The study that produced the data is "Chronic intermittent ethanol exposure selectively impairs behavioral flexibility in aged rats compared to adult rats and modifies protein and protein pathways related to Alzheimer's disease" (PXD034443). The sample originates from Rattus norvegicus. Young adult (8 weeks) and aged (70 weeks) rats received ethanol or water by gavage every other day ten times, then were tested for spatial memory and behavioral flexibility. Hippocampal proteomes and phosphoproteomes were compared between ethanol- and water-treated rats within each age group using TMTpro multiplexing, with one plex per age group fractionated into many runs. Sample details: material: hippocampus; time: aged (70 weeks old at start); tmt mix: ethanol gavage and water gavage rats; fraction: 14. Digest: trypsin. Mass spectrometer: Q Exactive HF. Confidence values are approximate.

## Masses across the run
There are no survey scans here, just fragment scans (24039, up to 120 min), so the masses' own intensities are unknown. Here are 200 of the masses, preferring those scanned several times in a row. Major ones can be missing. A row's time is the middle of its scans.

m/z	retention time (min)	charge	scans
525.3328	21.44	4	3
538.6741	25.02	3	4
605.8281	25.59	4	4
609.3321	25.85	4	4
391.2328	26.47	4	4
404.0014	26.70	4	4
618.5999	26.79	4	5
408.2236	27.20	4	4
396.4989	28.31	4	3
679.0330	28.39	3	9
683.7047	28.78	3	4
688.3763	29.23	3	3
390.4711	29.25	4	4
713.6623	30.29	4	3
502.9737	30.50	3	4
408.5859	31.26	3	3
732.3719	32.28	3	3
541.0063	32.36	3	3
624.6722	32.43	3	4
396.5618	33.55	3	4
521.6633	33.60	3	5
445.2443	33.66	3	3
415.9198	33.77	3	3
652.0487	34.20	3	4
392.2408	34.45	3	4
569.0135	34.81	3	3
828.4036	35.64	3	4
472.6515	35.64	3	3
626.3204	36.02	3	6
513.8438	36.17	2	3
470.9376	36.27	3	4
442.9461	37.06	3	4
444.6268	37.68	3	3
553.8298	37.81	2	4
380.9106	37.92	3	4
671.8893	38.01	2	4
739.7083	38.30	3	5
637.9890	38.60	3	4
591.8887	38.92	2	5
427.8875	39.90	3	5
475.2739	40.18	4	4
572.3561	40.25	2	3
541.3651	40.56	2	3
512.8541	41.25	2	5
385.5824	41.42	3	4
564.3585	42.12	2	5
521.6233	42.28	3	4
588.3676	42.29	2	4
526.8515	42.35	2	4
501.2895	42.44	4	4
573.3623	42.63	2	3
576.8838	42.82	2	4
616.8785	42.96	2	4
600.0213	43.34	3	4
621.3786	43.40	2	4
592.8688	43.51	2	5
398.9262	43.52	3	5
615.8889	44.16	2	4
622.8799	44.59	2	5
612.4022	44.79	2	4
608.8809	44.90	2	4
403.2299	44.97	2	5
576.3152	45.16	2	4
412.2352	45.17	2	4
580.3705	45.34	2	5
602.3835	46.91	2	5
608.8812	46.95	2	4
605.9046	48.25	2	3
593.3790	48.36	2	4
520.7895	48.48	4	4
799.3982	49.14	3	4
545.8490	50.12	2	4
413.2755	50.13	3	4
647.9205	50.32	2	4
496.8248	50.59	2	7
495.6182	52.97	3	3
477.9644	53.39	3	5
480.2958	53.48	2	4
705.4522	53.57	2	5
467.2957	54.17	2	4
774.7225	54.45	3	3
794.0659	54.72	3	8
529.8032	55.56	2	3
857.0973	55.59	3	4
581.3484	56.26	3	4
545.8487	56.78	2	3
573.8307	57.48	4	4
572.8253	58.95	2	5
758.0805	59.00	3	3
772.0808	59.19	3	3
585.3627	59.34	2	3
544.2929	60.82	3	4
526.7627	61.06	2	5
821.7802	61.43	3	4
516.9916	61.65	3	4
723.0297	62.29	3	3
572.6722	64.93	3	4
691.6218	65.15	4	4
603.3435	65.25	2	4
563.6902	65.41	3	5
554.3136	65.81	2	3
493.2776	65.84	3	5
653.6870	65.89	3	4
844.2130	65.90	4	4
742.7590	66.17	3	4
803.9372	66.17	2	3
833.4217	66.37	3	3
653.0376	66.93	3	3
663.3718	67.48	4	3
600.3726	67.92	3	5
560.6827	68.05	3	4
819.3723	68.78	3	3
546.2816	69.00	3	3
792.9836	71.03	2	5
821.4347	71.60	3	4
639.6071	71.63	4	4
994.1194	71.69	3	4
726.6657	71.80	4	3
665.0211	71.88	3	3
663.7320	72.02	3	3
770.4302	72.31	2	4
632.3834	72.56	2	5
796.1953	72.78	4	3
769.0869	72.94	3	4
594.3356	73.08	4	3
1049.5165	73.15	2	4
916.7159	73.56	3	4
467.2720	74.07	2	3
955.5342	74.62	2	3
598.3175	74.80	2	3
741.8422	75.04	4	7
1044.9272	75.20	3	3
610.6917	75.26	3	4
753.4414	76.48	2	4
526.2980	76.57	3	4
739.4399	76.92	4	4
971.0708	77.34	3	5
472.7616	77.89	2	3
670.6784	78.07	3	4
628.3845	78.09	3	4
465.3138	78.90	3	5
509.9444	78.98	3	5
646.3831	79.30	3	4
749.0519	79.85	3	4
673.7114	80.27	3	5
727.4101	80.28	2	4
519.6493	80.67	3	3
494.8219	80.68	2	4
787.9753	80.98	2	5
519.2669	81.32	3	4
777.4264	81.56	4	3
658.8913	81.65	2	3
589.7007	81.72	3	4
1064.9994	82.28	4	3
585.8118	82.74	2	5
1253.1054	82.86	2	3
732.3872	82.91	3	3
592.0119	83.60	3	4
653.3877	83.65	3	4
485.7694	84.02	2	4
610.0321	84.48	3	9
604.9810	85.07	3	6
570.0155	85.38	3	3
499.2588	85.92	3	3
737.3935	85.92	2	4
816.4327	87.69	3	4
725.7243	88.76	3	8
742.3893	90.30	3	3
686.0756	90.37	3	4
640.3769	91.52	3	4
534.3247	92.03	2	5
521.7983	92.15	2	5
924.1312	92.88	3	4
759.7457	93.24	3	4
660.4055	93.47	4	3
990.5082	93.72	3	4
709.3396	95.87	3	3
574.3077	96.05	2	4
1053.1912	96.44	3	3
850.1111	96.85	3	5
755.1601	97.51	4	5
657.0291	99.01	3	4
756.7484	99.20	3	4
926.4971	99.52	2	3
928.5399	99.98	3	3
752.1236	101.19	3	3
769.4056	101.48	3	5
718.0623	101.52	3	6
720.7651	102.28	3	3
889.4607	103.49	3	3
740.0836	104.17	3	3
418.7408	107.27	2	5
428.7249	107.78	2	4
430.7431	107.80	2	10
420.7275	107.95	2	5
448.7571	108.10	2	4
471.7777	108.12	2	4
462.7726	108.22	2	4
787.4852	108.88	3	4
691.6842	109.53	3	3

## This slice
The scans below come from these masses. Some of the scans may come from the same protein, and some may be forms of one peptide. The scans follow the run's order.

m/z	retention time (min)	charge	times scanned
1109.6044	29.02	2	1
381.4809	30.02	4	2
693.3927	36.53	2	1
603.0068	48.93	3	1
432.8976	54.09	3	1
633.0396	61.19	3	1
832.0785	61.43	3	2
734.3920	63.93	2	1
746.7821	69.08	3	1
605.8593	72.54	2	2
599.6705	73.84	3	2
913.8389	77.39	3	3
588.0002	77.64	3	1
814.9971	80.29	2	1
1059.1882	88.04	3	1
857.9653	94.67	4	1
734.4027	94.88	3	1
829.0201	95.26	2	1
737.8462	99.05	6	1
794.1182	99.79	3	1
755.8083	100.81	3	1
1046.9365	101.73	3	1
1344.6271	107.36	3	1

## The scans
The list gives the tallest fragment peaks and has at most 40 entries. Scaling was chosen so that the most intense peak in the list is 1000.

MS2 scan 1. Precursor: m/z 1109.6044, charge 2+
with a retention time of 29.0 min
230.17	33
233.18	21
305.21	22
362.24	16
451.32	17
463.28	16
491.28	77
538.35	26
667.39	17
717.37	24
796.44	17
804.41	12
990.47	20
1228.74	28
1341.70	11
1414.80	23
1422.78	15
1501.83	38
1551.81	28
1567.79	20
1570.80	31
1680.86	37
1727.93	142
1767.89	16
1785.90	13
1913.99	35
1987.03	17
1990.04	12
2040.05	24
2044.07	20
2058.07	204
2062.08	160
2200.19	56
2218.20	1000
Sequence: [+304.2071]-GEPESGEK[+304.2071]EESK[+304.2071] (99%)
Source protein: Heterochromatin protein 1-binding protein 3 (Hp1bp3, Q6P747)
Interpreted peaks:
305.21	intact tag
362.24	b1
451.32	y1
463.28	a2
491.28	b2
538.35	y2
667.39	y3
717.37	b4
796.44	y4
804.41	b5
990.47	b7
1228.74	y5
1414.80	y7
1422.78	b8
1501.83	y8
1551.81	b9
1680.86	b10
1727.93	y10
1767.89	b11
2218.20	parent

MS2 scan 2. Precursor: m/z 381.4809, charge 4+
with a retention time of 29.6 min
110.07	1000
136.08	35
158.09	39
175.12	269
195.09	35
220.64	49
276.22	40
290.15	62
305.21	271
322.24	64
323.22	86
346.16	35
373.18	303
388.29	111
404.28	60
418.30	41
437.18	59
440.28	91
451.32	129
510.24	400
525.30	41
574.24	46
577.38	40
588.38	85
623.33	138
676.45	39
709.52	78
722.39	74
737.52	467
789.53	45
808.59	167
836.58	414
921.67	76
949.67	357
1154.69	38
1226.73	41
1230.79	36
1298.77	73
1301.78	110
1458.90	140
Sequence: [+304.2071]-K[+304.2071]VLHM[+15.9949]DR (99%)
Source protein: Rab GDP dissociation inhibitor alpha (Gdi1, P50398)
Interpreted peaks:
110.07	imm. H
158.09	y1-NH3
175.12	y1
290.15	y2
305.21	intact tag
373.18	y3-CH4SO
437.18	y3
510.24	y4-CH4SO
574.24	y4
623.33	y5-CH4SO
709.52	a1
722.39	y6-CH4SO
737.52	b1
808.59	a2
836.58	b2
921.67	a3
949.67	b3

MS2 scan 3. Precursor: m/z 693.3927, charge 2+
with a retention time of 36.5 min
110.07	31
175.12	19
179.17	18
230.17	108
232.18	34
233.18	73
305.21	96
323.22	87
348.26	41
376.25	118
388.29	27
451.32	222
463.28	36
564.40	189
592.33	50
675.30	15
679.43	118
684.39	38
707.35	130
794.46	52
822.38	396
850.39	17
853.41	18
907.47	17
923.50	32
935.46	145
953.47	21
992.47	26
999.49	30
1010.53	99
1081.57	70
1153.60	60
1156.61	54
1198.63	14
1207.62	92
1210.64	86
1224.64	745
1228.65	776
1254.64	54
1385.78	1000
Sequence: [+304.2071]-ASEDDIK[+304.2071] (99%)
Source protein: Cyclic AMP-dependent transcription factor ATF-2 (Atf2, Q00969)
Interpreted peaks:
305.21	intact tag
348.26	a1
376.25	b1
451.32	y1
463.28	b2
564.40	y2
592.33	b3
679.43	y3
684.39	parent-H2O^2+
707.35	b4
794.46	y4
822.38	b5
907.47	a6
923.50	y5
935.46	b6
1010.53	y6
1385.78	parent

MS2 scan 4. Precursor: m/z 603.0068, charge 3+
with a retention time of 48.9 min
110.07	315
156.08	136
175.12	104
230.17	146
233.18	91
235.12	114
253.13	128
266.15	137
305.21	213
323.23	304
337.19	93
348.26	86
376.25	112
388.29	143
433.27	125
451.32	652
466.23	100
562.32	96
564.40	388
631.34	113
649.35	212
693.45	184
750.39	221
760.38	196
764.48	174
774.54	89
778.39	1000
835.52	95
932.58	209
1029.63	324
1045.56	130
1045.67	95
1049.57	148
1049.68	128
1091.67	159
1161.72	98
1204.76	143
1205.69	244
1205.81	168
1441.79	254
Sequence: [+304.2071]-AEGSEPPAAELK[+304.2071] (98%)
Source protein: Transmembrane protein 237 (Tmem237, A0ABK0L348)
Interpreted peaks:
266.15	internal PPA
305.21	intact tag
337.19	internal PPAA
348.26	a1
376.25	b1
451.32	y1
466.23	internal PPAAE
562.32	b3
564.40	y2
631.34	b4-H2O
649.35	b4
693.45	y3
750.39	a5
760.38	b5-H2O
764.48	y4
778.39	b5
835.52	y5
932.58	y6
1029.63	y7

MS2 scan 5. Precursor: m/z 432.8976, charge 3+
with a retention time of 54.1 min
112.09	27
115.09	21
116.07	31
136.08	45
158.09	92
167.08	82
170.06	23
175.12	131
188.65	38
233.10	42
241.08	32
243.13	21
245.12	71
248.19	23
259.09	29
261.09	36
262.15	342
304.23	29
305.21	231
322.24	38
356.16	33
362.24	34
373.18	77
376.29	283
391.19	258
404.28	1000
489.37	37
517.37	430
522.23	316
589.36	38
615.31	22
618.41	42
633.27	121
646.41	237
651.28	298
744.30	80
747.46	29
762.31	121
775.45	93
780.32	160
Sequence: [+304.2071]-VLEEMESR (99%)
Source protein: Protein lin-7 homolog C (Lin7c, Q792I0)
Interpreted peaks:
112.09	imm. R-NH3
158.09	y1-NH3
175.12	y1
233.10	internal EM-CO
241.08	internal EE-H2O
243.13	internal LE
245.12	y2-NH3
259.09	internal EE
261.09	internal EM
262.15	y2
305.21	intact tag
373.18	y3-H2O
376.29	a1
391.19	y3
404.28	b1
489.37	a2
517.37	b2
522.23	y4
618.41	a3
633.27	y5-H2O
646.41	b3
651.28	y5
747.46	a4
762.31	y6-H2O
775.45	b4
780.32	y6

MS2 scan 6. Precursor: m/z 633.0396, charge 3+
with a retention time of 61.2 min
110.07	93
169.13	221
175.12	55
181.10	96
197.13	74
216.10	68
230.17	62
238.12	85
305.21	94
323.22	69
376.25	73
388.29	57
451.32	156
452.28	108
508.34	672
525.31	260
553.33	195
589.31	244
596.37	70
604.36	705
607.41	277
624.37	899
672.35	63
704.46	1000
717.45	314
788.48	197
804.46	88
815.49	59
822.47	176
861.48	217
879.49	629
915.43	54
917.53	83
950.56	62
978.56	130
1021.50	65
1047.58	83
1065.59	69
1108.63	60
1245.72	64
Sequence: [+304.2071]-FTAPTGVSQPVGK[+304.2071] (99%)
Source protein: Transmembrane protein 237 (Tmem237, A0ABK0L348)
Interpreted peaks:
169.13	internal PV-CO
197.13	internal PV
216.10	internal SQ
305.21	intact tag
451.32	y1
452.28	b1
508.34	y2
553.33	b2
596.37	a3
607.41	y3
624.37	b3
704.46	y4
804.46	b5-H2O
815.49	y5-NH3
822.47	b5
861.48	b6-H2O
879.49	b6
950.56	a7
978.56	b7
1047.58	b8-H2O
1065.59	b8

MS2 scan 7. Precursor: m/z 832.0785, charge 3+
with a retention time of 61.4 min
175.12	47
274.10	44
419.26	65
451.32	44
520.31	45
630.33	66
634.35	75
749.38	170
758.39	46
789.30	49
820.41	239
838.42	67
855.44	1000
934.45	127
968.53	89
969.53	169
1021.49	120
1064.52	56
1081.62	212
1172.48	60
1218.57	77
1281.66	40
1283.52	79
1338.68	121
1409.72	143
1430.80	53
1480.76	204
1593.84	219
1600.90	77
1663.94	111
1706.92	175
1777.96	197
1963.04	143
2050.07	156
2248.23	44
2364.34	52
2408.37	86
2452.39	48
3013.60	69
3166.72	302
Sequence: [+304.2071]-NTNDANSC[+47.9847]QIIIPQNQVNR (90%)
Source protein: Rab GDP dissociation inhibitor alpha (Gdi1, P50398) (or a close relative)
Interpreted peaks:
175.12	y1
419.26	b1
520.31	b2
630.33	y5
634.35	b3
749.38	b4
758.39	y6
820.41	b5
838.42	y7-NH3
855.44	y7
934.45	b6
968.53	y8
1021.49	b7
1081.62	y9
1172.48	b8
1283.52	b9-NH3

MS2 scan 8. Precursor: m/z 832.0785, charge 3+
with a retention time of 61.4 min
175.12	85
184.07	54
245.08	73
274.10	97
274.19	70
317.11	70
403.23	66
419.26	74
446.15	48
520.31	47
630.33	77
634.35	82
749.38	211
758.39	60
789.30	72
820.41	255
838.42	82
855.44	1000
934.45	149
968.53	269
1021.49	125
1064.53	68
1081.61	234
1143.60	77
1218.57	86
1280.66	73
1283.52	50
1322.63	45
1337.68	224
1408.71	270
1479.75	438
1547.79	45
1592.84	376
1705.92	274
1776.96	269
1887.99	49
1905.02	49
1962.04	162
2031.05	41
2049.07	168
The same precursor as scan 7 and at about the same time. Recurring here: that scan's b6, b7, y1, y5, y6, y7, y8 and y9.
Sequence: [+304.2071]-NTNDANSC[+47.9847]QIIIPQNQVNR (85%)
Source protein: Rab GDP dissociation inhibitor alpha (Gdi1, P50398) (or a close relative)
Interpreted peaks:
175.12	y1
419.26	b1
520.31	b2
630.33	y5
634.35	b3
749.38	b4
758.39	y6
820.41	b5
838.42	y7-NH3
855.44	y7
934.45	b6
968.53	y8
1021.49	b7
1081.61	y9
1283.52	b9-NH3

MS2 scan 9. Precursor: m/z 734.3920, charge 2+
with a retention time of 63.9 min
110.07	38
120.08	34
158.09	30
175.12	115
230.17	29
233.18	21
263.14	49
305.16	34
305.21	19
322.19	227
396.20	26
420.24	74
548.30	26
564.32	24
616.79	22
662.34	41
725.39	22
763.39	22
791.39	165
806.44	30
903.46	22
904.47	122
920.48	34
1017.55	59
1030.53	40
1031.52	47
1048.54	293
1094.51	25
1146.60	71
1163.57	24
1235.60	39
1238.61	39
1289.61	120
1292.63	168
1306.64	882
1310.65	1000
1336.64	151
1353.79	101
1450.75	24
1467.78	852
Sequence: [+304.2071]-DQNELLEFR (99%)
Source protein: Janus kinase and microtubule interacting protein 2 (Jakmip2, A0A0G2JT21)
Interpreted peaks:
120.08	imm. F
158.09	y1-NH3
175.12	y1
305.16	y2-NH3
305.21	intact tag
322.19	y2
420.24	b1
548.30	b2
564.32	y4
662.34	b3
725.39	parent-H2O^2+
763.39	a4
791.39	b4
806.44	y6
903.46	y7-NH3
904.47	b5
920.48	y7
1017.55	b6
1030.53	y8-H2O
1031.52	y8-NH3
1048.54	y8
1146.60	b7
1467.78	parent

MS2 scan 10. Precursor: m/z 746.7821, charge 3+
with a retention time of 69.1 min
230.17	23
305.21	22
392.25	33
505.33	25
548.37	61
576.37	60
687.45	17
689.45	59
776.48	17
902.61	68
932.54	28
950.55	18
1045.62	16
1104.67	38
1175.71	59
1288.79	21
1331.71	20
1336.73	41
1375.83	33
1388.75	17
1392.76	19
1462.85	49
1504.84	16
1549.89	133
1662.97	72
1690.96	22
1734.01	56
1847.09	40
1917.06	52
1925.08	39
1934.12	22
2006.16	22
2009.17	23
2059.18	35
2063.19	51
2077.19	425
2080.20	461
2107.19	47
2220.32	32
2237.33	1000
Sequence: [+304.2071]-SLAISSSLASDVVRPK[+304.2071] (99%)
Source protein: Muscular LMNA-interacting protein (Mlip, A0A096MK47)
Interpreted peaks:
305.21	intact tag
392.25	b1
505.33	b2
548.37	y2
576.37	b3
687.45	y3-NH3
689.45	b4
776.48	b5
902.61	y5
932.54	b7-H2O
950.55	b7
1045.62	b8-H2O
1104.67	y7
1175.71	y8
1288.79	y9
1336.73	b11
1375.83	y10
1462.85	y11
1549.89	y12
1662.97	y13
1690.96	b14
1734.01	y14
1847.09	y15

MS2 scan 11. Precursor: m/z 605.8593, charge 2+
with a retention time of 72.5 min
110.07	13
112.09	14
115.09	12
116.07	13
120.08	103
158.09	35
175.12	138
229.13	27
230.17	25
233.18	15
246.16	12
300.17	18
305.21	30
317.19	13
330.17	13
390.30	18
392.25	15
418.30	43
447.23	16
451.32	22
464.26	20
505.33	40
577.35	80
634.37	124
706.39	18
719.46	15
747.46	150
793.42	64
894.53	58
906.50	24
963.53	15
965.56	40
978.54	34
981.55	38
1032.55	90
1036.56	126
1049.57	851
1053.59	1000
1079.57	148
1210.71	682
Sequence: [+304.2071]-LSEIFAAR (99%)
Source protein: Protein tweety homolog (Ttyh2, D4A4P8)
Interpreted peaks:
112.09	imm. R-NH3
120.08	imm. F
158.09	y1-NH3
175.12	y1
229.13	y2-NH3
246.16	y2
300.17	y3-NH3
305.21	intact tag
317.19	y3
330.17	internal SEI
390.30	a1
418.30	b1
447.23	y4-NH3
464.26	y4
505.33	b2
577.35	y5
634.37	b3
706.39	y6
719.46	a4
747.46	b4
793.42	y7
894.53	b5
965.56	b6
1210.71	parent

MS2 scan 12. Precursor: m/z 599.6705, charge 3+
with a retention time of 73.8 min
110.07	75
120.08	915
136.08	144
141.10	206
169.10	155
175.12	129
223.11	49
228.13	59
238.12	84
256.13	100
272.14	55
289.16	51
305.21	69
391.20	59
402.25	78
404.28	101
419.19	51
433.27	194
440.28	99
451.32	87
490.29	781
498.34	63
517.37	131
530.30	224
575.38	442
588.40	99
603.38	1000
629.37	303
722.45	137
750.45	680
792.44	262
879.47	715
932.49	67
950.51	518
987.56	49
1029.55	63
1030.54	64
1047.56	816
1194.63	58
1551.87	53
Sequence: [+304.2071]-QGIFPASYVQINR (99%)
Source protein: Vinexin (Sorbs3, A6HTJ5)
Interpreted peaks:
120.08	imm. F
136.08	imm. Y
141.10	internal PA-CO
169.10	internal PA
175.12	y1
228.13	internal VQ
238.12	internal PAS-H2O
256.13	internal PAS
272.14	y2-NH3
289.16	y2
305.21	intact tag
391.20	internal YVQ
402.25	y3
419.19	internal PASY
433.27	b1
490.29	b2
530.30	y4
575.38	a3
603.38	b3
629.37	y5
722.45	a4
750.45	b4
792.44	y6
879.47	y7
932.49	y8-H2O
950.51	y8
987.56	b7-H2O
1029.55	y9-H2O
1030.54	y9-NH3
1047.56	y9
1194.63	y10

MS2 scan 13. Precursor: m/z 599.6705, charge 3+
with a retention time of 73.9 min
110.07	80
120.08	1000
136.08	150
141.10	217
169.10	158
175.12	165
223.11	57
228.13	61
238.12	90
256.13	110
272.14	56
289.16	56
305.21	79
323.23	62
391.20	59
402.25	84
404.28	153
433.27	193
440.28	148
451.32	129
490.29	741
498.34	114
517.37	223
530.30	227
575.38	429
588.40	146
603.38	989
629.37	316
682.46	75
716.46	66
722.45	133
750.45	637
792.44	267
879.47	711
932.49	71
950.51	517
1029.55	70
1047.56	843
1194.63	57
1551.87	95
Same precursor as scan 12 and at about the same time. Recurring here: scan 12's y3, y4, y5, y6, y7, y8, y9 and y10.
Sequence: [+304.2071]-QGIFPASYVQINR (99%)
Source protein: Vinexin (Sorbs3, A6HTJ5)
Interpreted peaks:
120.08	imm. F
136.08	imm. Y
141.10	internal PA-CO
169.10	internal PA
175.12	y1
228.13	internal VQ
238.12	internal PAS-H2O
256.13	internal PAS
272.14	y2-NH3
289.16	y2
305.21	intact tag
391.20	internal YVQ
402.25	y3
433.27	b1
490.29	b2
530.30	y4
575.38	a3
603.38	b3
629.37	y5
722.45	a4
750.45	b4
792.44	y6
879.47	y7
932.49	y8-H2O
950.51	y8
1029.55	y9-H2O
1047.56	y9
1194.63	y10

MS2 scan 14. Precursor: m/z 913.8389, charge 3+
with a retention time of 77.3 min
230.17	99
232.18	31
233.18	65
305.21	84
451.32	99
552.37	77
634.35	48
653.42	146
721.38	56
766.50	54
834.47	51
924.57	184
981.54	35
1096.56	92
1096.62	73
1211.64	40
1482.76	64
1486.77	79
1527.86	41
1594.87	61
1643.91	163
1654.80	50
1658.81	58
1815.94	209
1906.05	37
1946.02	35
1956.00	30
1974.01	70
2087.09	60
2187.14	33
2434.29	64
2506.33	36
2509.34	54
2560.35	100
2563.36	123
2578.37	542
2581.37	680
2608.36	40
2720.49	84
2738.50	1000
Sequence: [+304.2071]-E[-18.0106]AFSLFDK[+304.2071]DGDGTITTK[+304.2071] (75%); [+304.2071]-EAFS[-18.0106]LFDK[+304.2071]DGDGTITTK[+304.2071] (10%)
Source protein: Calmodulin-1 (Calm1, P0DP29)
Interpreted peaks, taking the likeliest candidate:
305.21	intact tag
451.32	y1
552.37	y2
634.35	b3
653.42	y3
721.38	b4
766.50	y4
834.47	b5
924.57	y6
981.54	b6
1096.56	b7
1096.62	y8
1211.64	y9
1815.94	b11
1906.05	y12
1946.02	a13
1956.00	b13-H2O
1974.01	b13
2087.09	b14

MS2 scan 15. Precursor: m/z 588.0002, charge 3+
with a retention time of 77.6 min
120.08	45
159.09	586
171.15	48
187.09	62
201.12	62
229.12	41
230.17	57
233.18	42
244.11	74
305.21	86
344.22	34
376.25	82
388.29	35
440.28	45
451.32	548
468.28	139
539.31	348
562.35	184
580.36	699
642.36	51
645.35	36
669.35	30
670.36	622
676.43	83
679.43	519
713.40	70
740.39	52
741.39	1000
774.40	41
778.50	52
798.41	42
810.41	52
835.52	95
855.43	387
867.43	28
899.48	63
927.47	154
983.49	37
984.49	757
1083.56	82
Sequence: [+304.2071]-YAMAWGVVEK[+304.2071] (99%)
Source protein: Serine beta-lactamase-like protein LACTB, mitochondrial (Lactb, D3ZFJ6)
Interpreted peaks:
159.09	imm. W
201.12	internal VE-CO
229.12	internal VE
244.11	internal WG
305.21	intact tag
440.28	a1
451.32	y1
468.28	b1
539.31	b2
562.35	y2-H2O
580.36	y2
642.36	a3
670.36	b3
679.43	y3
713.40	a4
741.39	b4
778.50	y4
835.52	y5
899.48	a5
927.47	b5
984.49	b6
1083.56	b7

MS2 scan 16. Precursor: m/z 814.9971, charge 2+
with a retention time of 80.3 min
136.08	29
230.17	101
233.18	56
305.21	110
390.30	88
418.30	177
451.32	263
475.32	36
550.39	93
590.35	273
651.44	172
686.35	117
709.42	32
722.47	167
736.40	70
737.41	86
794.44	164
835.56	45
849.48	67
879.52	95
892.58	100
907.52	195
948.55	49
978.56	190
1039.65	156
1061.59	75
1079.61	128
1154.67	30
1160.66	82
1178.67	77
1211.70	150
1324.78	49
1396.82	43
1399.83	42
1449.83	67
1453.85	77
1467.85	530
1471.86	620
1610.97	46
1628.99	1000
Sequence: [+304.2071]-IGDFGLATVK[+304.2071] (99%)
Source protein: RAF proto-oncogene serine/threonine-protein kinase (Raf1, P11345) (or a close relative)
Interpreted peaks:
305.21	intact tag
390.30	a1
418.30	b1
451.32	y1
475.32	b2
550.39	y2
590.35	b3
651.44	y3
709.42	a4
722.47	y4
737.41	b4
794.44	b5
835.56	y5
879.52	a6
892.58	y6
907.52	b6
978.56	b7
1039.65	y7
1061.59	b8-H2O
1079.61	b8
1154.67	y8
1160.66	b9-H2O
1178.67	b9
1211.70	y9
1628.99	parent

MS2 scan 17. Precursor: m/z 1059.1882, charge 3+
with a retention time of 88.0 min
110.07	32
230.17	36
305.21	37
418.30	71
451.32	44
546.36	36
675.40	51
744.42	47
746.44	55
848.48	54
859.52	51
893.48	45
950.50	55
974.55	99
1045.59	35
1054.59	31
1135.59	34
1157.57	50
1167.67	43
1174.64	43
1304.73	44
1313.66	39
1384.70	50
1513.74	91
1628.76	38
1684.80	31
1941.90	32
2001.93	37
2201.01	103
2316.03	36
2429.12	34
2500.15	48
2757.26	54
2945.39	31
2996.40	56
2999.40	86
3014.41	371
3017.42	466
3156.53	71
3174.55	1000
Sequence: unassigned

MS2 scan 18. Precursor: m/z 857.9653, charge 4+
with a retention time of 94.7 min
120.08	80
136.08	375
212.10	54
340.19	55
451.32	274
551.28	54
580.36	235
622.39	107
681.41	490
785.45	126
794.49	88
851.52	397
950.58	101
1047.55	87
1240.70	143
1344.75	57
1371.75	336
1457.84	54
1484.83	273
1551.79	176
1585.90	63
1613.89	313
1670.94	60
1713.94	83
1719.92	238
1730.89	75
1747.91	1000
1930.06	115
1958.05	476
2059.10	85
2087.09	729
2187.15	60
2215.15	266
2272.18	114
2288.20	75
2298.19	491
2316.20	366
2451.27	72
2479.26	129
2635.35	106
Sequence: [+304.2071]-GLFYFDNSFRPVPLEQTYVGITEK[+304.2071] (99%)
Source protein: U5 small nuclear ribonucleoprotein 200 kDa helicase (Snrnp200, F1LNJ2)
Interpreted peaks:
120.08	imm. F
136.08	imm. Y
340.19	internal PLE
451.32	y1
580.36	y2
622.39	b3
681.41	y3
785.45	b4
794.49	y4
851.52	y5
950.58	y6
1047.55	b6
1551.79	b10
1719.92	a12
1730.89	b12-NH3
1747.91	b12
1930.06	a14
1958.05	b14
2059.10	a15
2087.09	b15
2187.15	a16
2215.15	b16
2288.20	a17
2298.19	b17-H2O
2316.20	b17
2451.27	a18
2479.26	b18
2635.35	b20

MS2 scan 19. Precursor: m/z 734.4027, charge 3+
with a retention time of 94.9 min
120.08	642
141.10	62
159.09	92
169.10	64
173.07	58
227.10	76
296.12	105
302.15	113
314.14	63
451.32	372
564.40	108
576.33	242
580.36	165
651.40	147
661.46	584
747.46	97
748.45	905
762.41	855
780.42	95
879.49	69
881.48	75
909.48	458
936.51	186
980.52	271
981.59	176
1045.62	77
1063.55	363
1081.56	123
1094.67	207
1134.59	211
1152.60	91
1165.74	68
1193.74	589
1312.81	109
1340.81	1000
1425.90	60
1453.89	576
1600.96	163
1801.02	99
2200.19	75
Sequence: [+304.2071]-GVDWFATAIGMPAEK[+304.2071] (99%)
Source protein: Major facilitator superfamily domain containing 10 (Mfsd10, D3ZD83)
Interpreted peaks:
120.08	imm. F
141.10	internal PA-CO
159.09	imm. W
169.10	internal PA
451.32	y1
576.33	b3
580.36	y2
651.40	y3
748.45	y4
762.41	b4
879.49	y5
881.48	a5
909.48	b5
936.51	y6
980.52	b6
1063.55	b7-H2O
1081.56	b7
1134.59	b8-H2O
1152.60	b8

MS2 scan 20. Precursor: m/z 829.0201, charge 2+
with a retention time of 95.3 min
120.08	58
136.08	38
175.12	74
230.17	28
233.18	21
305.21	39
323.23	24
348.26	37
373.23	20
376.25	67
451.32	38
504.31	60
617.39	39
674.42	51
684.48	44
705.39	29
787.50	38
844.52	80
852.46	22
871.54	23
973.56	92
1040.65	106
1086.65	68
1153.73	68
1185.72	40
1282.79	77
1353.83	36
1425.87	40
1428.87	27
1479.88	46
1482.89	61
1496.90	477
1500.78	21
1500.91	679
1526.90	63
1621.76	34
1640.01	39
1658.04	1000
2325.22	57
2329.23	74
Sequence: [+304.2071]-AQLGLGEIVLAIR (99%)
Source protein: Tetratricopeptide repeat domain 33 (Ttc33, A0ABK0LRU6)
Interpreted peaks:
175.12	y1
305.21	intact tag
348.26	a1
376.25	b1
504.31	b2
617.39	b3
674.42	b4
684.48	y6
787.50	b5
844.52	b6
973.56	b7
1040.65	y10
1086.65	b8
1153.73	y11
1185.72	b9

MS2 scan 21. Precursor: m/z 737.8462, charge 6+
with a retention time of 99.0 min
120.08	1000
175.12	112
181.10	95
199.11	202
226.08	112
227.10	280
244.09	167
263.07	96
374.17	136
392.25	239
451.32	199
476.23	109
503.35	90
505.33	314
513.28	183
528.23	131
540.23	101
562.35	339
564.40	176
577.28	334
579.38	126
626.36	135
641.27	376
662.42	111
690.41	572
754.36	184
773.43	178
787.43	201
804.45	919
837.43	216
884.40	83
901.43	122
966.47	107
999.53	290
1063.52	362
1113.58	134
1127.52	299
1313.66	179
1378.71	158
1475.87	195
Sequence: [+304.2071]-SLGQNPTEAELQDM[+15.9949]INEVDADGNGTIDFPEFLTMM[+31.9898]AR (25%); [+304.2071]-SLGQNPTEAELQDM[+15.9949]INEVDADGNGTIDFPEFLTM[+31.9898]MAR (10%)
Source protein: Calmodulin-1 (Calm1, P0DP29), if the peptide is right
Interpreted peaks, taking the likeliest candidate:
120.08	imm. F
175.12	y1
181.10	internal PT-H2O
199.11	internal PT
227.10	internal PE
244.09	internal QD
263.07	internal DM[+15.9949]
374.17	internal FPE
392.25	b1
505.33	b2
528.23	internal PTEAE
540.23	y4
562.35	b3
641.27	y5
662.42	a4
690.41	b4
754.36	y6
787.43	b5-NH3
804.45	b5
884.40	y7-NH3
901.43	y7
1113.58	b8-H2O
1127.52	y9
1313.66	b10-H2O

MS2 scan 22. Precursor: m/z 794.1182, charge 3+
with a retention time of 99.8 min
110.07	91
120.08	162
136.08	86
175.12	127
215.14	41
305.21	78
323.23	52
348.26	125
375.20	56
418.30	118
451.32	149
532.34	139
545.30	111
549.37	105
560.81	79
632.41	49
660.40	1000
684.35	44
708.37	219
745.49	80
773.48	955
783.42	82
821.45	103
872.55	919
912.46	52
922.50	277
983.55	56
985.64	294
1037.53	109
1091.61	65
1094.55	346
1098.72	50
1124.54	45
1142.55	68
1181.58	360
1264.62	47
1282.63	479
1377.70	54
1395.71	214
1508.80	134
Sequence: [+304.2071]-LNQLVILTSGDTLYGLAER (99%)
Source protein: Syndetin (Vps50, F1LSG8)
Interpreted peaks:
136.08	imm. Y
175.12	y1
215.14	internal LT
305.21	intact tag
375.20	y3
418.30	b1
532.34	b2
545.30	y5
632.41	a3
660.40	b3
708.37	y6
745.49	a4
773.48	b4
821.45	y7
872.55	b5
922.50	y8
985.64	b6
1037.53	y9
1094.55	y10
1098.72	b7
1181.58	y11
1264.62	y12-H2O
1282.63	y12
1377.70	y13-H2O
1395.71	y13
1508.80	y14

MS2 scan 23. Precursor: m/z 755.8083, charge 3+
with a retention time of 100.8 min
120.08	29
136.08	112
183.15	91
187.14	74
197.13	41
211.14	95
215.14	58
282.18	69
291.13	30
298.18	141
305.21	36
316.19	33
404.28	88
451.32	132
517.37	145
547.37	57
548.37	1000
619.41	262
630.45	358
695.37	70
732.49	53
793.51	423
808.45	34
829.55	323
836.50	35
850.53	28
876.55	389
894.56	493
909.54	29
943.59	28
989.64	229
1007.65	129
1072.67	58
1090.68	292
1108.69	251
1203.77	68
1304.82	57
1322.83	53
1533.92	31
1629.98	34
Sequence: [+304.2071]-VILYTITLTNPLAPK[+304.2071] (99%)
Source protein: GRAM domain containing 1B (Gramd1b, A0ABK0LIC7)
Interpreted peaks:
136.08	imm. Y
183.15	internal PL-CO
187.14	internal TI-CO
197.13	internal TI-H2O
211.14	internal PL
215.14	internal TI
282.18	internal PLA
298.18	internal TIT-H2O
305.21	intact tag
316.19	internal TIT
404.28	b1
451.32	y1
517.37	b2
548.37	y2
619.41	y3
630.45	b3
732.49	y4
793.51	b4
829.55	y5
876.55	b5-H2O
894.56	b5
943.59	y6
989.64	b6-H2O
1007.65	b6
1090.68	b7-H2O
1108.69	b7
1203.77	b8-H2O
1304.82	b9-H2O
1322.83	b9
1533.92	b11
1629.98	b12-NH3

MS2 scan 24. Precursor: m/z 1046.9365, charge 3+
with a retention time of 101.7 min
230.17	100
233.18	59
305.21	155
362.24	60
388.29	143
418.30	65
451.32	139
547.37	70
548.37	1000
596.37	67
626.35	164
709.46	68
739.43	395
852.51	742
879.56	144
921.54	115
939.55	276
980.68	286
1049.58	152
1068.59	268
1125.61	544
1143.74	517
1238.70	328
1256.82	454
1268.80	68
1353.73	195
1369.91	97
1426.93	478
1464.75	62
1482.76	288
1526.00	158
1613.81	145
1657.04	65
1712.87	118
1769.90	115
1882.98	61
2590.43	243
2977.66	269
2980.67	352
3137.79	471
Sequence: [+304.2071]-GYTLLSEGIDEMVGIIYK[+304.2071]PK[+304.2071] (99%)
Source protein: U5 small nuclear ribonucleoprotein 200 kDa helicase (Snrnp200, F1LNJ2)
Interpreted peaks:
305.21	intact tag
362.24	b1
451.32	y1
548.37	y2
596.37	internal YK[+304.2071]
626.35	b3
709.46	internal IYK[+304.2071]
739.43	b4
852.51	b5
921.54	b6-H2O
939.55	b6
980.68	y3
1068.59	b7
1125.61	b8
1143.74	y4
1238.70	b9
1256.82	y5
1353.73	b10
1369.91	y6
1426.93	y7
1464.75	b11-H2O
1482.76	b11
1526.00	y8
1613.81	b12
1657.04	y9
1712.87	b13
1769.90	b14
1882.98	b15

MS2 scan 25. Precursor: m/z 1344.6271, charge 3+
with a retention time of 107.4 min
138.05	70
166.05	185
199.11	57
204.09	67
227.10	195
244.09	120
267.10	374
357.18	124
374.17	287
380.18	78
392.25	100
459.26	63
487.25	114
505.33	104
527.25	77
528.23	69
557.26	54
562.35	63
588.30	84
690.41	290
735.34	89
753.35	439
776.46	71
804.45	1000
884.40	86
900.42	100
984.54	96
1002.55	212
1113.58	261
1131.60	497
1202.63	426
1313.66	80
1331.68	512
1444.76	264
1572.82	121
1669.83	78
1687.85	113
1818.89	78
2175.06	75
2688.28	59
Sequence: [+304.2071]-SLGQNPTEAELQDMINEVDADGNGTIDFPEFLTM[+15.9949] (99%)
Source protein: Calmodulin-1 (Calm1, P0DP29)
Interpreted peaks:
166.05	y1
199.11	internal PT
227.10	internal PE
244.09	internal QD
267.10	y2
357.18	internal LQD
374.17	internal FPE
380.18	y3
392.25	b1
487.25	internal PEFL
505.33	b2
527.25	y4
528.23	internal PTEAE
562.35	b3
588.30	internal PEFLT
690.41	b4
735.34	y6-H2O
753.35	y6
776.46	a5
804.45	b5
900.42	y7
984.54	b7-H2O
1002.55	b7
1113.58	b8-H2O
1131.60	b8
1202.63	b9
1313.66	b10-H2O
1331.68	b10
1444.76	b11
1572.82	b12
1669.83	b13-H2O
1687.85	b13
1818.89	b14
2175.06	b17

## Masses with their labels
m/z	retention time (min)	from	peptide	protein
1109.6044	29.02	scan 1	[+304.2071]-GEPESGEK[+304.2071]EESK[+304.2071]	Hp1bp3
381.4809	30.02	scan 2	[+304.2071]-K[+304.2071]VLHM[+15.9949]DR	Gdi1
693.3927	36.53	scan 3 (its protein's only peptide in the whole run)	[+304.2071]-ASEDDIK[+304.2071]	Atf2 (rests on one peptide)
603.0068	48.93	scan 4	[+304.2071]-AEGSEPPAAELK[+304.2071]	Tmem237
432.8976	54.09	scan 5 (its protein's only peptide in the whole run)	[+304.2071]-VLEEMESR	Lin7c (rests on one peptide)
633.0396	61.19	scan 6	[+304.2071]-FTAPTGVSQPVGK[+304.2071]	Tmem237
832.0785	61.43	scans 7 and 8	[+304.2071]-NTNDANSC[+47.9847]QIIIPQNQVNR	Gdi1 (or a close relative)
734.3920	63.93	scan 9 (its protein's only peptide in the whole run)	[+304.2071]-DQNELLEFR	Jakmip2 (rests on one peptide)
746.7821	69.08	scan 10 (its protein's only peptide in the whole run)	[+304.2071]-SLAISSSLASDVVRPK[+304.2071]	Mlip (rests on one peptide)
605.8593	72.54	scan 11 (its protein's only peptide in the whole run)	[+304.2071]-LSEIFAAR	Ttyh2 (rests on one peptide)
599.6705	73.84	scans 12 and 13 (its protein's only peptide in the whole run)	[+304.2071]-QGIFPASYVQINR	Sorbs3 (rests on one peptide)
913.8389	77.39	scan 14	[+304.2071]-E[-18.0106]AFSLFDK[+304.2071]DGDGTITTK[+304.2071] (site uncertain)	Calm1
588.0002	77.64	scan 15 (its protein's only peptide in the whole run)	[+304.2071]-YAMAWGVVEK[+304.2071]	Lactb (rests on one peptide)
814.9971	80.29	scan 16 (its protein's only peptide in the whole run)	[+304.2071]-IGDFGLATVK[+304.2071]	Raf1 (or a close relative) (rests on one peptide)
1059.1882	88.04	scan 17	not assigned	-
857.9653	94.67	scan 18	[+304.2071]-GLFYFDNSFRPVPLEQTYVGITEK[+304.2071]	Snrnp200
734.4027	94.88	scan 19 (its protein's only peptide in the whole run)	[+304.2071]-GVDWFATAIGMPAEK[+304.2071]	Mfsd10 (rests on one peptide)
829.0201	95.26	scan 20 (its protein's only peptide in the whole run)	[+304.2071]-AQLGLGEIVLAIR	Ttc33 (rests on one peptide)
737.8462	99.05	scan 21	[+304.2071]-SLGQNPTEAELQDM[+15.9949]INEVDADGNGTIDFPEFLTMM[+31.9898]AR (only a guess)	Calm1, if the peptide is right
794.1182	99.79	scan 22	[+304.2071]-LNQLVILTSGDTLYGLAER	Vps50
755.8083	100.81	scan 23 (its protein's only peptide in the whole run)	[+304.2071]-VILYTITLTNPLAPK[+304.2071]	Gramd1b (rests on one peptide)
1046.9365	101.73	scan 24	[+304.2071]-GYTLLSEGIDEMVGIIYK[+304.2071]PK[+304.2071]	Snrnp200
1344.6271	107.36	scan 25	[+304.2071]-SLGQNPTEAELQDMINEVDADGNGTIDFPEFLTM[+15.9949]	Calm1

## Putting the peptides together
- Scans 2, 7 and 8: 2 peptides of Rab GDP dissociation inhibitor alpha (Gdi1, P50398). These scans cover residues 29-35 and 310-328 of its 447 residues. 1 of the peptides could also come from a close relative.
- Scans 4 and 6: 2 peptides of Transmembrane protein 237 (Tmem237, A0ABK0L348). These scans cover residues 64-75 and 167-179 of its 406 residues.
- Scans 14 and 25: 2 peptides of Calmodulin-1 (Calm1, P0DP29). These scans cover residues 15-31 and 39-72 of its 149 residues. Scan 21 may belong here too.
- Scans 18 and 24: 2 peptides of U5 small nuclear ribonucleoprotein 200 kDa helicase (Snrnp200, F1LNJ2). These scans cover residues 86-105 and 672-695 of its 2139 residues.